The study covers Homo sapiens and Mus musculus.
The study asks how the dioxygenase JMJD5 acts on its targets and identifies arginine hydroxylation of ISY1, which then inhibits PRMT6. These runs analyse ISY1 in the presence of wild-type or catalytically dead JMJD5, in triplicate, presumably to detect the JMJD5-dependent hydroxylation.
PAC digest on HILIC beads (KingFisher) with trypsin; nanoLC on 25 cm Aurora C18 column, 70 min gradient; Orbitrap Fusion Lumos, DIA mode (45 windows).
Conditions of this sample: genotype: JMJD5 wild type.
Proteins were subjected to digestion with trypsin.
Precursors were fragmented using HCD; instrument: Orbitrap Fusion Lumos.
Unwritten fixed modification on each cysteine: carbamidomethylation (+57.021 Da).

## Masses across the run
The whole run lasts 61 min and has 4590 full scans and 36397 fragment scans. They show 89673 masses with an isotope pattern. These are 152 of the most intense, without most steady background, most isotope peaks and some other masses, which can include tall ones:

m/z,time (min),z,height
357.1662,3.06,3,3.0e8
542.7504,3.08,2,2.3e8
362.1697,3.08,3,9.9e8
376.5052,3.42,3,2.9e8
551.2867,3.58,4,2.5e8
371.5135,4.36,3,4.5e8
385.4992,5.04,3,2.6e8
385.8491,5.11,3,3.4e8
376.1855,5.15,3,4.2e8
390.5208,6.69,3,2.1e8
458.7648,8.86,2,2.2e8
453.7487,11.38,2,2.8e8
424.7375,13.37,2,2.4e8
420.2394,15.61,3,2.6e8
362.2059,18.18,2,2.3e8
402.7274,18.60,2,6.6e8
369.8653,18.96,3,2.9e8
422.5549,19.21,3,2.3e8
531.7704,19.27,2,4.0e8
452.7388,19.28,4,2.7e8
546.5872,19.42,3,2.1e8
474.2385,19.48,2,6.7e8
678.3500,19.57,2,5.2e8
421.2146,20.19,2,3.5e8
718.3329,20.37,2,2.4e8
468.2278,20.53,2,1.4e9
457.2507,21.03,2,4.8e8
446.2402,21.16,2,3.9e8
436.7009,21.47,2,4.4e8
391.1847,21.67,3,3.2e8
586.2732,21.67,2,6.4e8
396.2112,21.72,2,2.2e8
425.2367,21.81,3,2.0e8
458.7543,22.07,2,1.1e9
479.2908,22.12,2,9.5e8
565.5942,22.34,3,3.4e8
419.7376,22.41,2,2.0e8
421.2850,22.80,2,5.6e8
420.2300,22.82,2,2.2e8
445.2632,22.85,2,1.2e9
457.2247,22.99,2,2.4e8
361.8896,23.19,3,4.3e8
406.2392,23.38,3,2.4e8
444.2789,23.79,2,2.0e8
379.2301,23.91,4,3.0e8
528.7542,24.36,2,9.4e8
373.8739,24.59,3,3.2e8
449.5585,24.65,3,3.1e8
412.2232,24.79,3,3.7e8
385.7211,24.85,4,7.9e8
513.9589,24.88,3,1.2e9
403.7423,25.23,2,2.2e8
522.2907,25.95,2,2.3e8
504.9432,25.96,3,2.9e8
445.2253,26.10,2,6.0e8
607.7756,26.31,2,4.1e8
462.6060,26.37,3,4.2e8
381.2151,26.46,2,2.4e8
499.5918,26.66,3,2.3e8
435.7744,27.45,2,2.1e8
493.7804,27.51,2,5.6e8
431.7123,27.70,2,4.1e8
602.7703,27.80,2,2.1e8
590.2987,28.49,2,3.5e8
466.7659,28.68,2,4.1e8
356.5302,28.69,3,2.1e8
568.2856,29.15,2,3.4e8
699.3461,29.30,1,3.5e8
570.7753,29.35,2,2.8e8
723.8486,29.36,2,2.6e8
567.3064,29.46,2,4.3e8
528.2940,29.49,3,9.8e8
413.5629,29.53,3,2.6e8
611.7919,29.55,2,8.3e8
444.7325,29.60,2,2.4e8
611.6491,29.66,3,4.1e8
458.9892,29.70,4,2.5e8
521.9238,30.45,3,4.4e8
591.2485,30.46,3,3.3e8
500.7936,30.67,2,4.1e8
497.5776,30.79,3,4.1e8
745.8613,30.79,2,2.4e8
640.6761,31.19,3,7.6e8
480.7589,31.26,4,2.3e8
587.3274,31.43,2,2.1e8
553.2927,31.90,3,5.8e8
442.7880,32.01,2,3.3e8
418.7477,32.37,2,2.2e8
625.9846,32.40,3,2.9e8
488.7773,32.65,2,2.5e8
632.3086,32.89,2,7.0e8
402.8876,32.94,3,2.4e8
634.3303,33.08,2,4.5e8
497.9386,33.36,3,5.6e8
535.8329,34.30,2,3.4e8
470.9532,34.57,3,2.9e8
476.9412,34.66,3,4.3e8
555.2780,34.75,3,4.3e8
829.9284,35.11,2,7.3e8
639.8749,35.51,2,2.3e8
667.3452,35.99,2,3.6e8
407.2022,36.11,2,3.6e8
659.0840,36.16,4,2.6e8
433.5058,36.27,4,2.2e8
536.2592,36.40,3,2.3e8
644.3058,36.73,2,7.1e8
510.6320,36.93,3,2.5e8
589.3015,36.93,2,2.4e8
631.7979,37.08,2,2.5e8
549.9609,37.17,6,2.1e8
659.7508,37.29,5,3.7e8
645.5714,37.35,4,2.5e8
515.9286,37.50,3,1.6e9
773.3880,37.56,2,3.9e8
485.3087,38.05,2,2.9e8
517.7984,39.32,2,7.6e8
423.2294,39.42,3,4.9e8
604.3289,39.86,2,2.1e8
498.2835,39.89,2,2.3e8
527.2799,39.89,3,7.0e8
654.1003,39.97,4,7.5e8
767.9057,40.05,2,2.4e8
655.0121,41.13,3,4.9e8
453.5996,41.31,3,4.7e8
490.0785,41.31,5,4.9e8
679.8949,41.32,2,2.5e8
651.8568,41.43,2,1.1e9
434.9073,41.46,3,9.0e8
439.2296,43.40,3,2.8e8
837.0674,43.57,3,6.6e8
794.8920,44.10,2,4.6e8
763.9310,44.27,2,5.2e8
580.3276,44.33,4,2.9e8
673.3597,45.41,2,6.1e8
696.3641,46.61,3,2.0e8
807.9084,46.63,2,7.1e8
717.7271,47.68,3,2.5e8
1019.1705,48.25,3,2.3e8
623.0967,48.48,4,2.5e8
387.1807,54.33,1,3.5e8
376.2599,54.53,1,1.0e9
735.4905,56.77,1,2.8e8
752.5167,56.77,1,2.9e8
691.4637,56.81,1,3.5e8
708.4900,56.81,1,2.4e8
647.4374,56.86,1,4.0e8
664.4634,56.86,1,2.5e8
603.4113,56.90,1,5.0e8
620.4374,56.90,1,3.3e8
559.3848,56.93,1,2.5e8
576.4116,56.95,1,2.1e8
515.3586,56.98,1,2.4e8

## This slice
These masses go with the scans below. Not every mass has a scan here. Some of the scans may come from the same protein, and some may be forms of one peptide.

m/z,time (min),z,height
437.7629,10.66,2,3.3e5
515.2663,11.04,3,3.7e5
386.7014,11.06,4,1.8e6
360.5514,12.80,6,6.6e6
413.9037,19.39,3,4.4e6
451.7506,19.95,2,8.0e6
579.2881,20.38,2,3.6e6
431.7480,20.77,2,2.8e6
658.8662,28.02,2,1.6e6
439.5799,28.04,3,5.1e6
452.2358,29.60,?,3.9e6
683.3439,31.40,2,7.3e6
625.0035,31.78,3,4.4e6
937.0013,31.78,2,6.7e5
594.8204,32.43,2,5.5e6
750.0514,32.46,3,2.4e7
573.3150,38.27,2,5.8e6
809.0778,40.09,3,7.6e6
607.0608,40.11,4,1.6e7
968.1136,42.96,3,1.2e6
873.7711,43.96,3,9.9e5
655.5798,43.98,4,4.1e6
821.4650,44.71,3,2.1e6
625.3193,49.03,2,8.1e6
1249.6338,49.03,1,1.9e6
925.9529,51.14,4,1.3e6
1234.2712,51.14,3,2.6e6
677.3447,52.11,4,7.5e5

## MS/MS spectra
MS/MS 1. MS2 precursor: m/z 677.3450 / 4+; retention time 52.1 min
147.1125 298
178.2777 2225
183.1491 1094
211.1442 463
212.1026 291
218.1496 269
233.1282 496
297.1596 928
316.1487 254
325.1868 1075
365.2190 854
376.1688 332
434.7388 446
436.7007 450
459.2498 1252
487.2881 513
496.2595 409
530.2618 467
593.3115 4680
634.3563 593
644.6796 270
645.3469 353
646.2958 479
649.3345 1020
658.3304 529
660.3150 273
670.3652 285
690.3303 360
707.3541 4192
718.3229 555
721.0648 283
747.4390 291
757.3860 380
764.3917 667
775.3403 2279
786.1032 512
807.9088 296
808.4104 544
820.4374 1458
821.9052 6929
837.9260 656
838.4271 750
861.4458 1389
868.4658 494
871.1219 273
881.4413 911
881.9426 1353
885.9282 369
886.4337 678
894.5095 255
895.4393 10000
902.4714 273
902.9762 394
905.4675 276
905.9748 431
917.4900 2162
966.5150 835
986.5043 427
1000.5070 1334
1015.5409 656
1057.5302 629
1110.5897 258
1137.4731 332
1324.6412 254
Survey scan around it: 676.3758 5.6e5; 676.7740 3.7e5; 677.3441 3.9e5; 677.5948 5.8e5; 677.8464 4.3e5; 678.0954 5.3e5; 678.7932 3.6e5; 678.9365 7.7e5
Identified fragments: b15(2+) 895.4393; b14(2+) 821.9052; y5 593.3115; y6 707.3541; b6 775.3403; y8 917.4900; y7 820.4374; y15(2+) 861.4458; b17(2+) 1000.5070; y8(2+) 459.2498; internal PL-28 183.1491; internal PLN 325.1868; y5(2+) 297.1596; y3 365.2190; y17(2+) 966.5150; b15-18(2+) 886.4337; b18(2+) 1057.5302; b5 646.2958; internal PL 211.1442; b7(2+) 436.7007; y4 496.2595; b13(2+) 757.3860; y6-17 690.3303; internal PMF 376.1688; y1 147.1125; internal NP 212.1026; y17(3+) 644.6796; y2 218.1496
Possible sequences:
1. DCRLTEPLGMRIAEFPLNPMFAK	very high
From: Probable ATP-dependent RNA helicase DHX35 (DHX35, Q9H5Z1)

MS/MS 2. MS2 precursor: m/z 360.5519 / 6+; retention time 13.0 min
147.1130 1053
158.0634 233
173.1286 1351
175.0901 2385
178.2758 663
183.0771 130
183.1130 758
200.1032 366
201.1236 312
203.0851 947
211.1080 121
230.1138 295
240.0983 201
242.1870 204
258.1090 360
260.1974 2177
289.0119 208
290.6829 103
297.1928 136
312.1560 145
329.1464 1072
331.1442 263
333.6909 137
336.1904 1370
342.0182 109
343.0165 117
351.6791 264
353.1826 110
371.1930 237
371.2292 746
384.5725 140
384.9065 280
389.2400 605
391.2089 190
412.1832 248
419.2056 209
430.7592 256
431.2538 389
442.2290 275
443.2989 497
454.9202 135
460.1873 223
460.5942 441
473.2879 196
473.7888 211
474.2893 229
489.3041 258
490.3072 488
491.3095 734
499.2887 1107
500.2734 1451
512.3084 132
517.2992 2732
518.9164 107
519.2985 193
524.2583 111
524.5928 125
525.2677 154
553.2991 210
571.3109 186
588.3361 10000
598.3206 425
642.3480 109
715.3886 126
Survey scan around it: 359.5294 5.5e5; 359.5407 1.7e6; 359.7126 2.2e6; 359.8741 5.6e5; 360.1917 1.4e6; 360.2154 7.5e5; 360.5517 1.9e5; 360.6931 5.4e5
Identified fragments: no assignments
Possible sequences: no reliable match

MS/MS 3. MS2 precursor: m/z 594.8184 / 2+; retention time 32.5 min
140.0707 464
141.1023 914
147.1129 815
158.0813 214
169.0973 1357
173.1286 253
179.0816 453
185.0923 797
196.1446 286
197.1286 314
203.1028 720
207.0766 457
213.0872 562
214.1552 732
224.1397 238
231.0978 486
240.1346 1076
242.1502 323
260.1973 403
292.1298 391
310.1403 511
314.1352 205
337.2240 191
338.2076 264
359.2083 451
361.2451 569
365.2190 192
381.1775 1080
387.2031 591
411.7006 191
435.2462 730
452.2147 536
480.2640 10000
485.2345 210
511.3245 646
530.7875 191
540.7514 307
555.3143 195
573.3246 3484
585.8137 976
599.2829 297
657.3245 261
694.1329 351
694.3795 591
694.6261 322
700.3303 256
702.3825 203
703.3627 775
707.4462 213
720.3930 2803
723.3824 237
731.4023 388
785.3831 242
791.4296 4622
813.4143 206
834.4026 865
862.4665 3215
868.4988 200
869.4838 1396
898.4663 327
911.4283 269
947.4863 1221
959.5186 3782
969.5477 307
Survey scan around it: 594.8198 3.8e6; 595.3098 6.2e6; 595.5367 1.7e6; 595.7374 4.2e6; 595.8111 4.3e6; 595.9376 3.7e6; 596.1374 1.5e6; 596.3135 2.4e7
Identified fragments: y8 947.4863; precursor-18(2+) 585.8137; y7 834.4026; y1 147.1129; y6 703.3627; a2 214.1552; y2 260.1973; b2 242.1502; b8-18 911.4283; b3-17 338.2076; b2-18 224.1397; y9(2+) 530.7875; b3-18 337.2240
Possible sequences:
1. QILMENAELK	high
From: Afadin- and alpha-actinin-binding protein (SSX2IP, Q9Y2D8)

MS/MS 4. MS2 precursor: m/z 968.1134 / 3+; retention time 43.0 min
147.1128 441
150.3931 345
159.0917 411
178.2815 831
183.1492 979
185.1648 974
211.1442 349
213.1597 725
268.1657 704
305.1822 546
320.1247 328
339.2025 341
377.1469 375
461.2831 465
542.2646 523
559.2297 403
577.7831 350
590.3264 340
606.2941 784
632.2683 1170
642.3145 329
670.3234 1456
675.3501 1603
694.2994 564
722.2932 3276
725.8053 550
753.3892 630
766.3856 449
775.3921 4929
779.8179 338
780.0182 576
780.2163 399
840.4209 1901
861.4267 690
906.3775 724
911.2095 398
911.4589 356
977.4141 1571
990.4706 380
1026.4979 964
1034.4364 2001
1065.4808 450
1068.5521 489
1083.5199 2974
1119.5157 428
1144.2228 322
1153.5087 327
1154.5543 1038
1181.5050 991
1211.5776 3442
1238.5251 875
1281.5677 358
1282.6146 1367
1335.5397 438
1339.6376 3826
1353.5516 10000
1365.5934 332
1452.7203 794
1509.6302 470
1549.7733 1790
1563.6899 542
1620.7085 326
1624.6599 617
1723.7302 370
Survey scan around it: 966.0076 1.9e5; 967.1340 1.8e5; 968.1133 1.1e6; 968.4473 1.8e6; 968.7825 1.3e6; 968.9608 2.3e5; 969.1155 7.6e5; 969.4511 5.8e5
Identified fragments: b12 1353.5516; y15(2+) 775.3921; y13 1339.6376; y11 1211.5776; b5 722.2932; y9 1083.5199; b9 1034.4364; y7 840.4209; y15 1549.7733; b8 977.4141; y13(2+) 670.3234; y12 1282.6146; y10 1154.5543; b10 1181.5050; internal PL-28 183.1492; y8 1026.4979; b11 1238.5251; y14 1452.7203; y11(2+) 606.2941; b7 906.3775; internal PLG 268.1657; y6 753.3892; a5 694.2994; b13(2+) 725.8053; y3 305.1822; b14 1563.6899; y9(2+) 542.2646; y4 461.2831; y15-18(2+) 766.3856; y1 147.1128; b12-18 1335.5397; immonium W 159.0917; b4 559.2297; y20-17(2+) 990.4706; internal GFGD 377.1469; y10(2+) 577.7831; internal PL 211.1442; internal PLGA 339.2025; y5 590.3264; internal FGD 320.1247; a10 1153.5087; b15 1620.7085
Possible sequences:
1. (+42.01)-MDRNYPSAGFGDPLGAGAGWSYERSAK	very high
From: Proline-rich protein 12 (PRR12, Q9ULL5)
Probably mixed in: VIVDGSDMEEWPCIASK (2+, m/z 968.45): b2 213.1597; y6 675.3501; y7 861.4267; y9 1119.5157; y13 1509.6302; y14 1624.6599; y15 1723.7302

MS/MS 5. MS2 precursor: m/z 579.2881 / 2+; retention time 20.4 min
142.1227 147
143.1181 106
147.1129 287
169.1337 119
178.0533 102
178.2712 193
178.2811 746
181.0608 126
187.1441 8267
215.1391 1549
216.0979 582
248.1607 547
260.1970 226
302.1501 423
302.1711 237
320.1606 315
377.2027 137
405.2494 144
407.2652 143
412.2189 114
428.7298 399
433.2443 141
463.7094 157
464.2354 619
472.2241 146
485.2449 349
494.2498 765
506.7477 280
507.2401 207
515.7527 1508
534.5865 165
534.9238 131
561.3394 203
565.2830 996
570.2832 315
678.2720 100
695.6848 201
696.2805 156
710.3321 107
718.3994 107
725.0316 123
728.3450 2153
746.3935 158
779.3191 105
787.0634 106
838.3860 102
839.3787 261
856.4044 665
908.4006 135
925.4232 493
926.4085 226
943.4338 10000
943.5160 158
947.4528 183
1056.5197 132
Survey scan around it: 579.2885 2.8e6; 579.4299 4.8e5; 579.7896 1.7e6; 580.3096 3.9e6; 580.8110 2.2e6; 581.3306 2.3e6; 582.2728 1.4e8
Identified fragments: y8 943.4338; a2 187.1441; y6 728.3450; b2 215.1391; y5 565.2830; y7 856.4044; y4 464.2354; internal SQ 216.0979; y2 248.1607; y8-18 925.4232; precursor-18(2+) 570.2832; y1 147.1129; y7-17 839.3787; b3 302.1711; y8-17 926.4085; y8-17(2+) 463.7094; y8(2+) 472.2241; y3 377.2027; y9 1056.5197; b4-18 412.2189; y6-18 710.3321
Possible sequences:
1. TISQYTSETK	very high
From: Afadin- and alpha-actinin-binding protein (SSX2IP, Q9Y2D8)

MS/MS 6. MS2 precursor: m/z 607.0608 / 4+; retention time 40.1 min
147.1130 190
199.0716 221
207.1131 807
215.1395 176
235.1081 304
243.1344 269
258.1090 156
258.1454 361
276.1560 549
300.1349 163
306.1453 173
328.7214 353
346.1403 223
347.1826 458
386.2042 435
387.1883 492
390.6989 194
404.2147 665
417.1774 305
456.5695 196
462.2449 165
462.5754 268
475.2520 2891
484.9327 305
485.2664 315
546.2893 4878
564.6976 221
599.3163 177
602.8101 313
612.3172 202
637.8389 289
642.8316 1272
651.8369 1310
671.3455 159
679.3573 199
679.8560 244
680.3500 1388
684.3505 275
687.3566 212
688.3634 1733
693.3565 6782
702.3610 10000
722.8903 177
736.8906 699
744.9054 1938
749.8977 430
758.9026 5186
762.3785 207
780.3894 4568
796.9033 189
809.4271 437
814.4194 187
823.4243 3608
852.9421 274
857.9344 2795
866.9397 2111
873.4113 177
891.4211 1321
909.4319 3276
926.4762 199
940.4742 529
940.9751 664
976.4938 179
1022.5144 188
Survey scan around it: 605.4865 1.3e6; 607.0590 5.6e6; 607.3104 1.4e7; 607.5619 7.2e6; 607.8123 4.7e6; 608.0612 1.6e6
Identified fragments: b12(2+) 702.3610; y6 693.3565; b13(2+) 758.9026; y5 546.2893; y7 780.3894; b14(2+) 823.4243; y8 909.4319; y4 475.2520; b15-18(2+) 857.9344; b15(2+) 866.9397; y8-18 891.4211; b11(2+) 651.8369; b11-18(2+) 642.8316; internal SF-28 207.1131; y3 404.2147; b16(2+) M+1 940.9751; y2 276.1560; b16(2+) 940.4742; y3-17 387.1883; y6(2+) 347.1826; y3-18 386.2042; b13-18(2+) 749.8977; y2-18 258.1454; precursor-17(4+) 602.8101; internal SF 235.1081; internal EL 243.1344; y7-18 762.3785; y7(2+) 390.6989; y1 147.1130; y9 1022.5144; b14-18(2+) 814.4194; b10-18(2+) 599.3163; internal TI 215.1395; internal SFA 306.1453; internal QE 258.1090
Possible sequences:
1. EERELLRSTTSTIESFAAQEK	very high
From: Luc7-like protein 3 (LUC7L3, O95232)

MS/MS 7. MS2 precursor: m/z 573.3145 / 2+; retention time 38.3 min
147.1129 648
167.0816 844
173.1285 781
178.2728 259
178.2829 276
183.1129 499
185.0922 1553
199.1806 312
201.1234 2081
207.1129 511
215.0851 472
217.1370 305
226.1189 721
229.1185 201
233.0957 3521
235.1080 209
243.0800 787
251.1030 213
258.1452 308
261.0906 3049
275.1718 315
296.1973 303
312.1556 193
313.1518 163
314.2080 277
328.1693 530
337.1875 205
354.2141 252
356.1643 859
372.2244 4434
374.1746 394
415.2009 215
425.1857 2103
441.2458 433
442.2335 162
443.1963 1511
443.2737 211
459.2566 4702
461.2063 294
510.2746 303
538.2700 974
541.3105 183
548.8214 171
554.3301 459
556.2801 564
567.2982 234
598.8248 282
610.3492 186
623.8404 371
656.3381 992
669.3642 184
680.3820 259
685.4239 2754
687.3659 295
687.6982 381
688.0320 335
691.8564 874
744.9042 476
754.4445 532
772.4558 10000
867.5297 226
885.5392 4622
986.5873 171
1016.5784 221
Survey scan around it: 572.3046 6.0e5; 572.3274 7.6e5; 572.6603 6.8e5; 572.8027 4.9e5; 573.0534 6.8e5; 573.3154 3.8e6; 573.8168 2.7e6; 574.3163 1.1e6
Identified fragments: y7 772.4558; y4 459.2566; y8 885.5392; y3 372.2244; a2 233.0957; b2 261.0906; y6 685.4239; internal IS 201.1234; internal SP 185.0922; b4-18 443.1963; b3-18 356.1643; internal SP-18 167.0816; b2-18 243.0800; internal IS-28 173.1285; internal PQ 226.1189; y1 147.1129; b5-18 556.2801; y7-18 754.4445; internal IS-18 183.1129; y5-18 554.3301; y4-18 441.2458; b3 374.1746; y2 275.1718; y2-17 258.1452; internal ISL-18 296.1973; b4 461.2063; internal ISL 314.2080; y3-18 354.2141; y8-18 867.5297; y9 1016.5784; y8(2+) 443.2737; b6-18 669.3642; internal SPQ 313.1518; y4-17 442.2335
Possible sequences:
1. EMISLLSPQK	very high
From: Afadin- and alpha-actinin-binding protein (SSX2IP, Q9Y2D8)

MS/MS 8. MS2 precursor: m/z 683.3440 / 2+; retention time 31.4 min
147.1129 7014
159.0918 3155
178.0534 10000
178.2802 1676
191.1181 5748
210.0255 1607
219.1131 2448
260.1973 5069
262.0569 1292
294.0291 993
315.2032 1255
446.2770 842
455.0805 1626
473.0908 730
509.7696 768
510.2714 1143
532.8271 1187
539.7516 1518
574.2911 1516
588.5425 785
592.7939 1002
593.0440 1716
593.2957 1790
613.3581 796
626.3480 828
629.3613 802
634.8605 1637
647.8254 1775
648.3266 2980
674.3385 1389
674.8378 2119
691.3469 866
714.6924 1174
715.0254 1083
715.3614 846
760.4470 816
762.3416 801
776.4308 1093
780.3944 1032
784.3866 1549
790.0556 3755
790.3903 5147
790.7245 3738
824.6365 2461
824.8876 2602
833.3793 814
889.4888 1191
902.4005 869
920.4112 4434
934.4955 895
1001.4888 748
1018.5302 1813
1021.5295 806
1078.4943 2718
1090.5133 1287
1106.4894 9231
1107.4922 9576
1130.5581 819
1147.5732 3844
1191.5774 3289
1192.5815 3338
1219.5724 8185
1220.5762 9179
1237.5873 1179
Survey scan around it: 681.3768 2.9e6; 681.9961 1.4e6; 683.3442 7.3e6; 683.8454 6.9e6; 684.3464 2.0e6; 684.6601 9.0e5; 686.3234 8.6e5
Identified fragments: b9 M+1 1107.4922; b9 1106.4894; b10 M+1 1220.5762; b10 1219.5724; y1 147.1129; a2 191.1181; y2 260.1973; b8 920.4112; y9 1147.5732; a10 M+1 1192.5815; a10 1191.5774; immonium W 159.0918; a9 1078.4943; b2 219.1131; precursor-18(2+) M+1 674.8378; y8 1018.5302; y10(2+) 647.8254; y9(2+) 574.2911; precursor-18(2+) 674.3385; y7 889.4888; b8-18 902.4005; y3 446.2770; y9-17 1130.5581; y6 760.4470; b7 833.3793; b6 762.3416; y8(2+) 509.7696
Possible sequences:
1. AFEEERASWLK	very high
From: Afadin- and alpha-actinin-binding protein (SSX2IP, Q9Y2D8)

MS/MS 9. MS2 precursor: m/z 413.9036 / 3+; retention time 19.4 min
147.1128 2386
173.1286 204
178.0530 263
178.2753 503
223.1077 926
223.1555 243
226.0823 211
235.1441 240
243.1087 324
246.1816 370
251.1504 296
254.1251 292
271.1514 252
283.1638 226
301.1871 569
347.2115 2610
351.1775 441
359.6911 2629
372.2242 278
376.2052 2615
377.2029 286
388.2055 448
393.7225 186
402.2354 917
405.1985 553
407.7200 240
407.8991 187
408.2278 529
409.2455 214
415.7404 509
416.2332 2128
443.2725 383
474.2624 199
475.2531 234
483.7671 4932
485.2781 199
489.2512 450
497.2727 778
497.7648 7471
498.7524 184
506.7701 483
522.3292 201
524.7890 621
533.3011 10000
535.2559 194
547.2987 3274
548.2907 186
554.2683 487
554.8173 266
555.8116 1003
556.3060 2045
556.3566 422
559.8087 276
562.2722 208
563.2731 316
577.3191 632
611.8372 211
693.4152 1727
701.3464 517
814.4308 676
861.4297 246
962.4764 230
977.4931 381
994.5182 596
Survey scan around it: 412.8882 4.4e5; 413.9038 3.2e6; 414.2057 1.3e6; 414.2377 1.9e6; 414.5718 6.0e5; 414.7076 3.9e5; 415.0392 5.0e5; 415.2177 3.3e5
Identified fragments: b7(2+) 497.7648; b8(2+) 547.2987; b5(2+) 359.6911; y1 147.1128; b6(2+) 416.2332; b6-17 814.4308; b7 994.5182; precursor-17(3+) 408.2278; b5-17 701.3464; b7-17(2+) 489.2512; b5-17(2+) 351.1775; b7-17 977.4931; y2 246.1816; b2-17 254.1251; y8-17(2+) 554.8173; b2 271.1514; b6-17(2+) 407.7200; y3 409.2455; b4 562.2722; y4 522.3292; y7(2+) 485.2781; precursor-18(3+) 407.8991
Possible sequences:
1. NRYQRLYVK	very high
From: Proline-rich protein 12 (PRR12, Q9ULL5)

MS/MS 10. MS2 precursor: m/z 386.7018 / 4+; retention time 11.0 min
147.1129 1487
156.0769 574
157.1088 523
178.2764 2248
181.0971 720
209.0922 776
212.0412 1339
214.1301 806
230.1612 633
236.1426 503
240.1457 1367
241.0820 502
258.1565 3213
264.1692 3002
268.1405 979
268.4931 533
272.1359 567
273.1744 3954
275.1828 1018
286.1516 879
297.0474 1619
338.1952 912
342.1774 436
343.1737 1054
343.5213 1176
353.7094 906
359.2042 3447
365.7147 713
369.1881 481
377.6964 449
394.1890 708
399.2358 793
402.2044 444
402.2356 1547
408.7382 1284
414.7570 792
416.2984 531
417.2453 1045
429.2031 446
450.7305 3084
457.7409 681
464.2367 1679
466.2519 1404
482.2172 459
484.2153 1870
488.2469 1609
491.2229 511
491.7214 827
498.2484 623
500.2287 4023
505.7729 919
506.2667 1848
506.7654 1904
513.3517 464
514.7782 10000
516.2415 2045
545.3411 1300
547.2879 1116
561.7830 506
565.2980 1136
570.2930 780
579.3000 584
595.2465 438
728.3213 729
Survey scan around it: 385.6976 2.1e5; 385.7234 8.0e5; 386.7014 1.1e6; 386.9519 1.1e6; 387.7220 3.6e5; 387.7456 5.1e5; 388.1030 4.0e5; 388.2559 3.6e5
Identified fragments: y8(2+) 514.7782; b8(2+) 500.2287; y4(2+) 273.1744; a3 359.2042; b2 258.1565; y4-18(2+) 264.1692; b4 516.2415; y8-17(2+) M+1 506.7654; internal PDRD 484.2153; y8-17(2+) 506.2667; a4 488.2469; y1 147.1129; y7(2+) 466.2519; b2-18 240.1457; y4 545.3411; y6(2+) 408.7382; y8(3+) 343.5213; internal ER-18 268.1405; y8-18(2+) 505.7729; internal ER 286.1516; internal ERL 399.2358; y9-18(2+) 570.2930; b6 728.3213; y7-17(2+) 457.7409; a2 230.1612; y9(2+) 579.3000; internal DR 272.1359; y3 416.2984; b8-18(2+) 491.2229; b3-18 369.1881
Possible sequences:
1. RTEEPDRDERLK	very high
From: Luc7-like protein 3 (LUC7L3, O95232)

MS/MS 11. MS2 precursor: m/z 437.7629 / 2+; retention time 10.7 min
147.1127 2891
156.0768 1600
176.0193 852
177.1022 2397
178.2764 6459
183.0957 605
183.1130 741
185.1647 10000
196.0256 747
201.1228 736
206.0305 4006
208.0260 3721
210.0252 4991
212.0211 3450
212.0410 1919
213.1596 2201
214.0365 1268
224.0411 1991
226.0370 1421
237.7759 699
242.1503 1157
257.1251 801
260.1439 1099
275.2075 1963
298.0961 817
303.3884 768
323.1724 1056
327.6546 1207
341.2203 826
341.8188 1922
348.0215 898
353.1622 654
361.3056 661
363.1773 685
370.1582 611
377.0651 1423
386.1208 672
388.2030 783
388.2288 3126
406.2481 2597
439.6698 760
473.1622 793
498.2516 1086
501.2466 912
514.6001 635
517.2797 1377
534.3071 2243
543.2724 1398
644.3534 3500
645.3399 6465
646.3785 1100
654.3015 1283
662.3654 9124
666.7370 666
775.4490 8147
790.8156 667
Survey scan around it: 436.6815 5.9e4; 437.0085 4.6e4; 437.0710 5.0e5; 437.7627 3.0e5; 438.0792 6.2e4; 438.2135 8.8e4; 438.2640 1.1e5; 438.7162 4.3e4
Identified fragments: a2 185.1647; y5 662.3654; y6 775.4490; y5-17 645.3399; y6(2+) 388.2288; y1 147.1127; y3 406.2481; y4 534.3071; b2 213.1596; y2 275.2075; y4-17 517.2797; internal LQ 242.1503; internal MK 260.1439; y5-17(2+) 323.1724; internal LQQM 501.2466; b3 341.2203; internal QQ 257.1251; internal QMK 388.2030
Possible sequences:
1. VLQQMKK	very high
From: Afadin- and alpha-actinin-binding protein (SSX2IP, Q9Y2D8)

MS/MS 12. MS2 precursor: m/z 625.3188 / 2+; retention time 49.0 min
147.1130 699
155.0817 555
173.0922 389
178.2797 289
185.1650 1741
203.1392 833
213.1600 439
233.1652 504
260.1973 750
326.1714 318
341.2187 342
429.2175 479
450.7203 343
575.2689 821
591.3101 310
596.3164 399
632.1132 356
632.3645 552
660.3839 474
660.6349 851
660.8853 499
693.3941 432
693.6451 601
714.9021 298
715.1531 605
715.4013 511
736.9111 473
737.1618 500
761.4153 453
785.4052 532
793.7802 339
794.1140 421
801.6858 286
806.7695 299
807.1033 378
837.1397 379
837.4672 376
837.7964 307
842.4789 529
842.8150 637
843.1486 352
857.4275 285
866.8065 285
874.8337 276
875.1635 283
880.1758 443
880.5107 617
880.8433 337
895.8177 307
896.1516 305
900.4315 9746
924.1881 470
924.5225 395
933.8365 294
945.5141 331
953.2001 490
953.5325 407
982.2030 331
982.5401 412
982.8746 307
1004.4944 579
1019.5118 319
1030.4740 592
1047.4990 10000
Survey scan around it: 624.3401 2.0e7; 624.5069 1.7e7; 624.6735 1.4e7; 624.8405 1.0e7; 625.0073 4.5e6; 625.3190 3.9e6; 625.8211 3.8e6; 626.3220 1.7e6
Identified fragments: b9 1047.4990; b8 900.4315; y2 203.1392; b5 575.2689; b9-17 1030.4740; b7 785.4052; b8(2+) 450.7203; y8 945.5141; a9 1019.5118; internal PLD 326.1714
Possible sequences:
1. (+43.01)-GGFNRPLDFIA	high
From: U4/U6.U5 small nuclear ribonucleoprotein 27 kDa protein (SNRNP27, Q8WVK2)

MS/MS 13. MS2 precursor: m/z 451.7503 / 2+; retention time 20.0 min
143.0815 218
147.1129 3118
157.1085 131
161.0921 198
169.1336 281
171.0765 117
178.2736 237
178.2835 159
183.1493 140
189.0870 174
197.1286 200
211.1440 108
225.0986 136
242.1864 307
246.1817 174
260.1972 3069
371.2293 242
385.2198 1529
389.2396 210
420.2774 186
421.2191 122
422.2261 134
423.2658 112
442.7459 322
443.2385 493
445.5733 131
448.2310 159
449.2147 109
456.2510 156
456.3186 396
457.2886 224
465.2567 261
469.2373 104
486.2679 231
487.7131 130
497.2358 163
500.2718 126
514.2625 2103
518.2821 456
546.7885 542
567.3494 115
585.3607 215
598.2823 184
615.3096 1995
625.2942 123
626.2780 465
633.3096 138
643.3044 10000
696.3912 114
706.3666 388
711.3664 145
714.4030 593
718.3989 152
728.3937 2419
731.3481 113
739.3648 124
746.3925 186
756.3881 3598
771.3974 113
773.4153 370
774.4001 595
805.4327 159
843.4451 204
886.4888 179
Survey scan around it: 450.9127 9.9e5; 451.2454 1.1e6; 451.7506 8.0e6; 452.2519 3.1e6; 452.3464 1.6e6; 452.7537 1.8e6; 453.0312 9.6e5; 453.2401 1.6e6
Identified fragments: b5 643.3044; b6 756.3881; y1 147.1129; y2 260.1972; a6 728.3937; b4 514.2625; a5 615.3096; b3 385.2198; precursor-17(2+) 443.2385; b5-17 626.2780; y4 518.2821; precursor-18(2+) 442.7459; y2-18 242.1864; y3-18 371.2293; a4 486.2679; y3 389.2396; y6 746.3925; b4-17 497.2358; y5 633.3096; y4-18 500.2718; b6-17 739.3648; b5-18 625.2942
Possible sequences:
1. RLDEELK	very high
From: Proline-rich protein 12 (PRR12, Q9ULL5) (or a close relative)

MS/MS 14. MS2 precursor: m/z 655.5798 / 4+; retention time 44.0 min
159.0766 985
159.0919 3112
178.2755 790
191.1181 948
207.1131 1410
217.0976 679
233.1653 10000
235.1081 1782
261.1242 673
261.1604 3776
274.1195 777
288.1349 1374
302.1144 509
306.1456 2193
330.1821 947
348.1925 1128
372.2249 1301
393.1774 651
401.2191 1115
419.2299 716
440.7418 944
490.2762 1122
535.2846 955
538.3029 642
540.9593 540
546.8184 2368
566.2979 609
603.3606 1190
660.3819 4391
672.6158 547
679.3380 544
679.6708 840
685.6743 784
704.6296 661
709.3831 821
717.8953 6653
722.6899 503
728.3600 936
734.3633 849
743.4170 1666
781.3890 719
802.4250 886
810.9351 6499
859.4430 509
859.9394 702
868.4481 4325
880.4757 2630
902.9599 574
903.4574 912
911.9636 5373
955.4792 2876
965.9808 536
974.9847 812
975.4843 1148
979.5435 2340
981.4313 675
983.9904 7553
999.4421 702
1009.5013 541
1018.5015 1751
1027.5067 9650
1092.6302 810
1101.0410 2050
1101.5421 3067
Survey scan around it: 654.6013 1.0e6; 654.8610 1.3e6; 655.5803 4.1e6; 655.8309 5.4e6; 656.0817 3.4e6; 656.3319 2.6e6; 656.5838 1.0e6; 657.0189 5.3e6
Identified fragments: a2 233.1653; y18(2+) 1027.5067; y17(2+) 983.9904; y12(2+) 717.8953; y13(2+) 810.9351; y15(2+) 911.9636; y11(2+) 660.3819; y14(2+) 868.4481; b2 261.1604; immonium W 159.0919; y19(2+) M+1 1101.5421; y16(2+) 955.4792; y7 880.4757; y9(2+) 546.8184; y8 979.5435; internal FSA 306.1456; y19(2+) 1101.0410; internal FS 235.1081; y18-18(2+) 1018.5015; y6 743.4170; internal FS-28 207.1131; internal FSA-18 288.1349; y3 372.2249; y10(2+) 603.3606; y17-17(2+) 975.4843; b3 348.1925; y8(2+) 490.2762; b4-18 401.2191; internal SA 159.0766; b3-18 330.1821; y7(2+) 440.7418; y15-17(2+) 903.4574; y13-17(2+) 802.4250; y19(3+) 734.3633; y12-17(2+) 709.3831; y17-18(2+) 974.9847; y9 1092.6302; internal DW-28 274.1195; b4 419.2299; y14-17(2+) 859.9394; b10 999.4421; internal FS-18 217.0976; b10-18 981.4313; internal SAFS 393.1774; y9-17(2+) 538.3029; b5 566.2979; y15-18(2+) 902.9599; y13(3+) 540.9593; internal DW 302.1144; y14-18(2+) 859.4430
Possible sequences:
1. LFSAFSGSSDWDNLIVHSRQPQK	very high
From: Afadin- and alpha-actinin-binding protein (SSX2IP, Q9Y2D8)

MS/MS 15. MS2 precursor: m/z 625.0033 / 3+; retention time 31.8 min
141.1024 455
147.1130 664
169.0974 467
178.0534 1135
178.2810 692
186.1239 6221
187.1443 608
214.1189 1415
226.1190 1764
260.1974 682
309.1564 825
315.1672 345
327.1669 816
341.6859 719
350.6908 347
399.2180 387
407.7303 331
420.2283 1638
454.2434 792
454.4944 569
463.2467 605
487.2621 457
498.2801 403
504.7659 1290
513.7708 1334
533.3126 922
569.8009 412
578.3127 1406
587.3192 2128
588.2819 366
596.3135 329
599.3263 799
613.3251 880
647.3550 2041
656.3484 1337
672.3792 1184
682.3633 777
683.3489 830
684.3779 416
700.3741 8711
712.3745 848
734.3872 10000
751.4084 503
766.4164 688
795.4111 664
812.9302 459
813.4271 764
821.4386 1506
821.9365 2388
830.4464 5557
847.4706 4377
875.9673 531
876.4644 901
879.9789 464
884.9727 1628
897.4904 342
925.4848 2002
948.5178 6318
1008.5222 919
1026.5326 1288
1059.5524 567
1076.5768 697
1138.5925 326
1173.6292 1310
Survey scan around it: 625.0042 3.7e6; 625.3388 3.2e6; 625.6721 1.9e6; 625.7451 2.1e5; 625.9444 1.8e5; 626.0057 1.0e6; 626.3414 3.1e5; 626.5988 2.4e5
Identified fragments: y6 734.3872; b6 700.3741; y8 948.5178; a2 186.1239; y14(2+) 830.4464; y7 847.4706; y14-17(2+) 821.9365; y10(2+) 587.3192; y5 647.3550; b8 925.4848; internal PQ 226.1190; y3 420.2283; y14-18(2+) 821.4386; b2 214.1189; y10-18(2+) 578.3127; b9(2+) 513.7708; y10 1173.6292; b9-18(2+) 504.7659; b9 1026.5326; a6 672.3792; y4 533.3126; b9-18 1008.5222; b6-17 683.3489; internal TPQ-18 309.1564; internal TPQ 327.1669; b5 599.3263; b8-18(2+) 454.2434; b6-18 682.3633; b6-18(2+) 341.6859; y9 1076.5768; y13(2+) 766.4164; y2 260.1974; y1 147.1130; b8(2+) 463.2467; y9-17 1059.5524; y15(2+) 879.9789; internal QRTT 487.2621; b4 498.2801; b7(2+) 399.2180; b6(2+) 350.6908; internal LSN 315.1672; a8 897.4904
Possible sequences:
1. NVQRTTPQTLSNLCLK	very high
From: Protein argonaute-2 (AGO2, Q9UKV8)

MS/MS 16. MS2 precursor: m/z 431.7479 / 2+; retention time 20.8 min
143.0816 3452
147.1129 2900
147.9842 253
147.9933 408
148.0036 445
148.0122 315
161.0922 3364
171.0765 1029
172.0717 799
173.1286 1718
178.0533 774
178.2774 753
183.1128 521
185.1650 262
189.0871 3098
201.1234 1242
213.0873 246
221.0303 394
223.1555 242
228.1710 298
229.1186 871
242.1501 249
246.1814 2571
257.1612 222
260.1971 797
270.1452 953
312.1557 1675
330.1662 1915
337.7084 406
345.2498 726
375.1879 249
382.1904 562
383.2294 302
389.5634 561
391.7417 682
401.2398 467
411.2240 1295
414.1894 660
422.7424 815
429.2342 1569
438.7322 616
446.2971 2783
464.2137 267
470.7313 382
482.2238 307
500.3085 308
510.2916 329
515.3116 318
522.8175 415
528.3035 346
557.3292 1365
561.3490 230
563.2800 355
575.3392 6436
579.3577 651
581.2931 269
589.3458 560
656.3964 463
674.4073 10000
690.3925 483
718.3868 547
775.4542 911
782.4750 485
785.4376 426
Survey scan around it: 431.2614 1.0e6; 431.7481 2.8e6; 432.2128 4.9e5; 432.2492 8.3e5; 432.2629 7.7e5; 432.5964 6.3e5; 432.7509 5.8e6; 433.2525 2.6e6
Identified fragments: y6 674.4073; y5 575.3392; a2 161.0922; b2 189.0871; y1 147.1129; y4 446.2971; y2 246.1814; internal TVE 330.1662; internal TV-28 173.1286; internal TVE-18 312.1557; internal VETV 429.2342; y5-18 557.3292; internal TV 201.1234; b2-18 171.0765; b3-18 270.1452; y7 775.4542; internal VE 229.1186; precursor-18(2+) 422.7424; y3 345.2498; internal TV-18 183.1128; y6-18 656.3964; y6(2+) 337.7084; y2-18 228.1710
Possible sequences:
1. STVETVVK	very high
From: Probable ATP-dependent RNA helicase DHX35 (DHX35, Q9H5Z1)

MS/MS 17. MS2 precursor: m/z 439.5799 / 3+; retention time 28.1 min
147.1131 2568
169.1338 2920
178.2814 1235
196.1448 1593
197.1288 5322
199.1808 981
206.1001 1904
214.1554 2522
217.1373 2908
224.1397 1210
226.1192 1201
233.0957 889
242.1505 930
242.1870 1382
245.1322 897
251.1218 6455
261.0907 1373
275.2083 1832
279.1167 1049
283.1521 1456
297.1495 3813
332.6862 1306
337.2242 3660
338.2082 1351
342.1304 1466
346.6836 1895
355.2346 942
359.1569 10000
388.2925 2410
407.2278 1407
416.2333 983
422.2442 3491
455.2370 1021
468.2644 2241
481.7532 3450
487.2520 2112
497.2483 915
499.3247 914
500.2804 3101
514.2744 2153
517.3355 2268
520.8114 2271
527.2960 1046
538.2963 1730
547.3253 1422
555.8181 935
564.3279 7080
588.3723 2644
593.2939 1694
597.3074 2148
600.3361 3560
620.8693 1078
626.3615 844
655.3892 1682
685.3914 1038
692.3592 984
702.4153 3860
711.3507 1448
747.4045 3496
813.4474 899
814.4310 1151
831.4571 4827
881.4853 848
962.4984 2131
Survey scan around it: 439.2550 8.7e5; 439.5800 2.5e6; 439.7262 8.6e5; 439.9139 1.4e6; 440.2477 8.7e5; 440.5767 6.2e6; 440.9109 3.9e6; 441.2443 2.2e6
Compared with scan 3, the neutral mass is about 128.10 Da heavier. Shared peaks include scan 3's b2 and y1. Shifted by that mass: scan 3's y2 to 388.2925 (y3 here), y6 to 831.4571 (y7 here), y7 to 962.4984 (y8 here).
Identified fragments: y7 831.4571; y6 702.4153; b3-18 337.2242; y8(2+) 481.7532; y5 588.3723; y1 147.1131; a2 214.1554; y3 388.2925; y4 517.3355; b4-18 468.2644; b5-18 597.3074; y8 962.4984; y2 275.2083; y9(2+) 538.2963; b6-18 711.3507; y7-18(2+) 407.2278; b3-17 338.2082; b2-18 224.1397; y7-17 814.4310; y6-17 685.3914; y7(2+) 416.2333; b3 355.2346; b2 242.1505; y4-18 499.3247; y7-18 813.4474
Possible sequences:
1. QILMENAELKK	very high
From: Afadin- and alpha-actinin-binding protein (SSX2IP, Q9Y2D8)

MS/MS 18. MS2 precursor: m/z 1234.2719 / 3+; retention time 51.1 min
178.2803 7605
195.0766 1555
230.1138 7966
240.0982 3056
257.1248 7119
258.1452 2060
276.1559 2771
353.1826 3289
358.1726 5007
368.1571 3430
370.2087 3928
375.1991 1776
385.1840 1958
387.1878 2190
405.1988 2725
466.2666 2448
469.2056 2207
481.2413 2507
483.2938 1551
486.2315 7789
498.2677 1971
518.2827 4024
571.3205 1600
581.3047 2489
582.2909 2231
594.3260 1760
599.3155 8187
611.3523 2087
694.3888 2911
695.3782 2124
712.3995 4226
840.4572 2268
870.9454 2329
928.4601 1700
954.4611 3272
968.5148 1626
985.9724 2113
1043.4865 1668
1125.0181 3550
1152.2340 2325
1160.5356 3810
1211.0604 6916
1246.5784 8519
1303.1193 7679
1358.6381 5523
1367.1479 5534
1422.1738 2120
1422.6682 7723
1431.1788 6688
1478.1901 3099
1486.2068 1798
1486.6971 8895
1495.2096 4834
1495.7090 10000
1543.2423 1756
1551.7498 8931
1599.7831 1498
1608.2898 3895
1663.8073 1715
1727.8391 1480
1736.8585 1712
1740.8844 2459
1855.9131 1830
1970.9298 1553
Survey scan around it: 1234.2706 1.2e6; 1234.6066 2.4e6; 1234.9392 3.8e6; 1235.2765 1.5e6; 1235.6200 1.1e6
Identified fragments: y25(2+) M+1 1495.7090; y26(2+) 1551.7498; y25-17(2+) 1486.6971; y21(2+) 1246.5784; b5 599.3155; b2 230.1138; b4 486.2315; y24-17(2+) 1422.6682; y22(2+) 1303.1193; internal QQ 257.1248; y20(2+) 1211.0604; y24(2+) 1431.1788; y23(2+) 1367.1479; y23-17(2+) 1358.6381; b3 358.1726; y25(2+) 1495.2096; b6 712.3995; y4 518.2827; internal QQL 370.2087; y27(2+) 1608.2898; y19(2+) 1160.5356; y18(2+) 1125.0181; y7 954.4611; b6-18 694.3888; y2 276.1559; y3 405.1988; b5-18 581.3047; y14 1740.8844; y14(2+) 870.9454; b7 840.4572; b5-17 582.2909; b4-17 469.2056; y3-18 387.1878; b6-17 695.3782; y24-18(2+) 1422.1738; y16(2+) 985.9724; y2-18 258.1452; internal QQQL 498.2677; internal QQQ 385.1840; y15 1855.9131; y25-18(2+) 1486.2068; y26-17(2+) 1543.2423; y28-17(2+) 1663.8073; y15(2+) 928.4601; y17(2+) 1043.4865; b8 968.5148; a5 571.3205; y16 1970.9298; internal QQLL 483.2938; y27-17(2+) 1599.7831; y29-17(2+) 1727.8391
Possible sequences:
1. TQQQLLQQQLATAYDDDTTSLLRDCYLLEEK	very high
From: Afadin- and alpha-actinin-binding protein (SSX2IP, Q9Y2D8)

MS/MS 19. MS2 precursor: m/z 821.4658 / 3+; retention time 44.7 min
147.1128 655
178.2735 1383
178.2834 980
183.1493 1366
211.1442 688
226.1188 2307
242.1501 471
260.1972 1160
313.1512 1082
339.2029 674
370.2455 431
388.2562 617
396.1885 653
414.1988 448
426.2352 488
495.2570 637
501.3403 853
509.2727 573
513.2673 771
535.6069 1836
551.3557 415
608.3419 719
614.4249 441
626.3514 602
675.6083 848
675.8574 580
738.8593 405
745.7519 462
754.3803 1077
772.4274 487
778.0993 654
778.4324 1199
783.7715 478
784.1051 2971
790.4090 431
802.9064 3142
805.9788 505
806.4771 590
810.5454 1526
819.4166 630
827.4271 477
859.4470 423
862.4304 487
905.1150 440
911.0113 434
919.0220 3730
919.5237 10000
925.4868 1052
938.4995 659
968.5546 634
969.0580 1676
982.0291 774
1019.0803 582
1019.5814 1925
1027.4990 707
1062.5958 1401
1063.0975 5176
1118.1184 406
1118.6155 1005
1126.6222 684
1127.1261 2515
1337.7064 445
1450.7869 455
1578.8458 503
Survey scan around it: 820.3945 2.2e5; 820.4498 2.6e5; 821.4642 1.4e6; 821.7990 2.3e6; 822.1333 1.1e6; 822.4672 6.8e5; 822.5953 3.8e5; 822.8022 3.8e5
Identified fragments: y16(2+) 919.0220; y7 810.5454; y19(2+) 1062.5958; a2 183.1493; y2 260.1972; internal PQS 313.1512; y20-17(2+) M+1 1118.6155; y4 501.3403; internal PQSTV 513.2673; b6-18 608.3419; b2 211.1442; y20(2+) 1126.6222; b3 339.2029; y1 147.1128; y17(2+) 968.5546; y3 388.2562; b6 626.3514; y14(2+) M+1 806.4771; y18(2+) 1019.0803; b5-18 509.2727; y14(2+) 805.9788; b4 426.2352; y21(3+) 783.7715; internal PQST 414.1988; y5 614.4249; y3-18 370.2455; internal PVILQ 551.3557; y20-17(2+) 1118.1184
Possible sequences:
1. LPQSTVPEMQRSNLAPVILQLK	very high
From: Probable ATP-dependent RNA helicase DHX35 (DHX35, Q9H5Z1)

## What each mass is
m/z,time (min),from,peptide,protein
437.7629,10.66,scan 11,VLQQMKK,SSX2IP
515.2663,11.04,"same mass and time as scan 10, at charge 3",RTEEPDRDERLK,LUC7L3
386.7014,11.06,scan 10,RTEEPDRDERLK,LUC7L3
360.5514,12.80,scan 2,unlabelled,-
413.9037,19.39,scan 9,NRYQRLYVK,PRR12
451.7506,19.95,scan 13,RLDEELK,PRR12 (or a close relative)
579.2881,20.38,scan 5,TISQYTSETK,SSX2IP
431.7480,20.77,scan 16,STVETVVK,DHX35
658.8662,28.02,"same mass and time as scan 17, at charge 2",QILMENAELKK,SSX2IP
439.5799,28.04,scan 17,QILMENAELKK,SSX2IP
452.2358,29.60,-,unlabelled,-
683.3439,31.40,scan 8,AFEEERASWLK,SSX2IP
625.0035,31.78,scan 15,NVQRTTPQTLSNLCLK,AGO2
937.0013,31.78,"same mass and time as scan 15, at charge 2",NVQRTTPQTLSNLCLK,AGO2
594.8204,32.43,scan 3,QILMENAELK,SSX2IP
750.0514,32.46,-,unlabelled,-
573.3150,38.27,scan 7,EMISLLSPQK,SSX2IP
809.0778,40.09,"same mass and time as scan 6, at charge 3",EERELLRSTTSTIESFAAQEK,LUC7L3
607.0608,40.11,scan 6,EERELLRSTTSTIESFAAQEK,LUC7L3
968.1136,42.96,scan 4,(+42.01)-MDRNYPSAGFGDPLGAGAGWSYERSAK,PRR12
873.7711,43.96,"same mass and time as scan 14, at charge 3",LFSAFSGSSDWDNLIVHSRQPQK,SSX2IP
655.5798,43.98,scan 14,LFSAFSGSSDWDNLIVHSRQPQK,SSX2IP
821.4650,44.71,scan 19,LPQSTVPEMQRSNLAPVILQLK,DHX35
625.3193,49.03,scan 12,(+43.01)-GGFNRPLDFIA,SNRNP27
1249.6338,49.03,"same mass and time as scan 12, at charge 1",(+43.01)-GGFNRPLDFIA,SNRNP27
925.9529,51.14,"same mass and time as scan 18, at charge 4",TQQQLLQQQLATAYDDDTTSLLRDCYLLEEK,SSX2IP
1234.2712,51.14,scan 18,TQQQLLQQQLATAYDDDTTSLLRDCYLLEEK,SSX2IP
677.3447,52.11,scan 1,DCRLTEPLGMRIAEFPLNPMFAK,DHX35

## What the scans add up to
- Scans 1, 16 and 19: 3 peptides of Probable ATP-dependent RNA helicase DHX35 (DHX35, Q9H5Z1). These scans cover residues 260-267, 414-435 and 472-494 of its 703 residues.
- Scans 3, 5, 7, 8, 11, 14, 17 and 18: 8 peptides of Afadin- and alpha-actinin-binding protein (SSX2IP, Q9Y2D8). These scans cover residues 18-27, 269-296, 399-429, 466-476 and 495-517 of its 614 residues.
- Scans 4, 9 and 13: 3 peptides of Proline-rich protein 12 (PRR12, Q9ULL5). These scans cover residues 1-27, 1365-1371 and 1640-1648 of its 2036 residues. 1 of the peptides could also come from a close relative.
- Scans 6 and 10: 2 peptides of Luc7-like protein 3 (LUC7L3, O95232). These scans cover residues 167-187 and 237-248 of its 432 residues.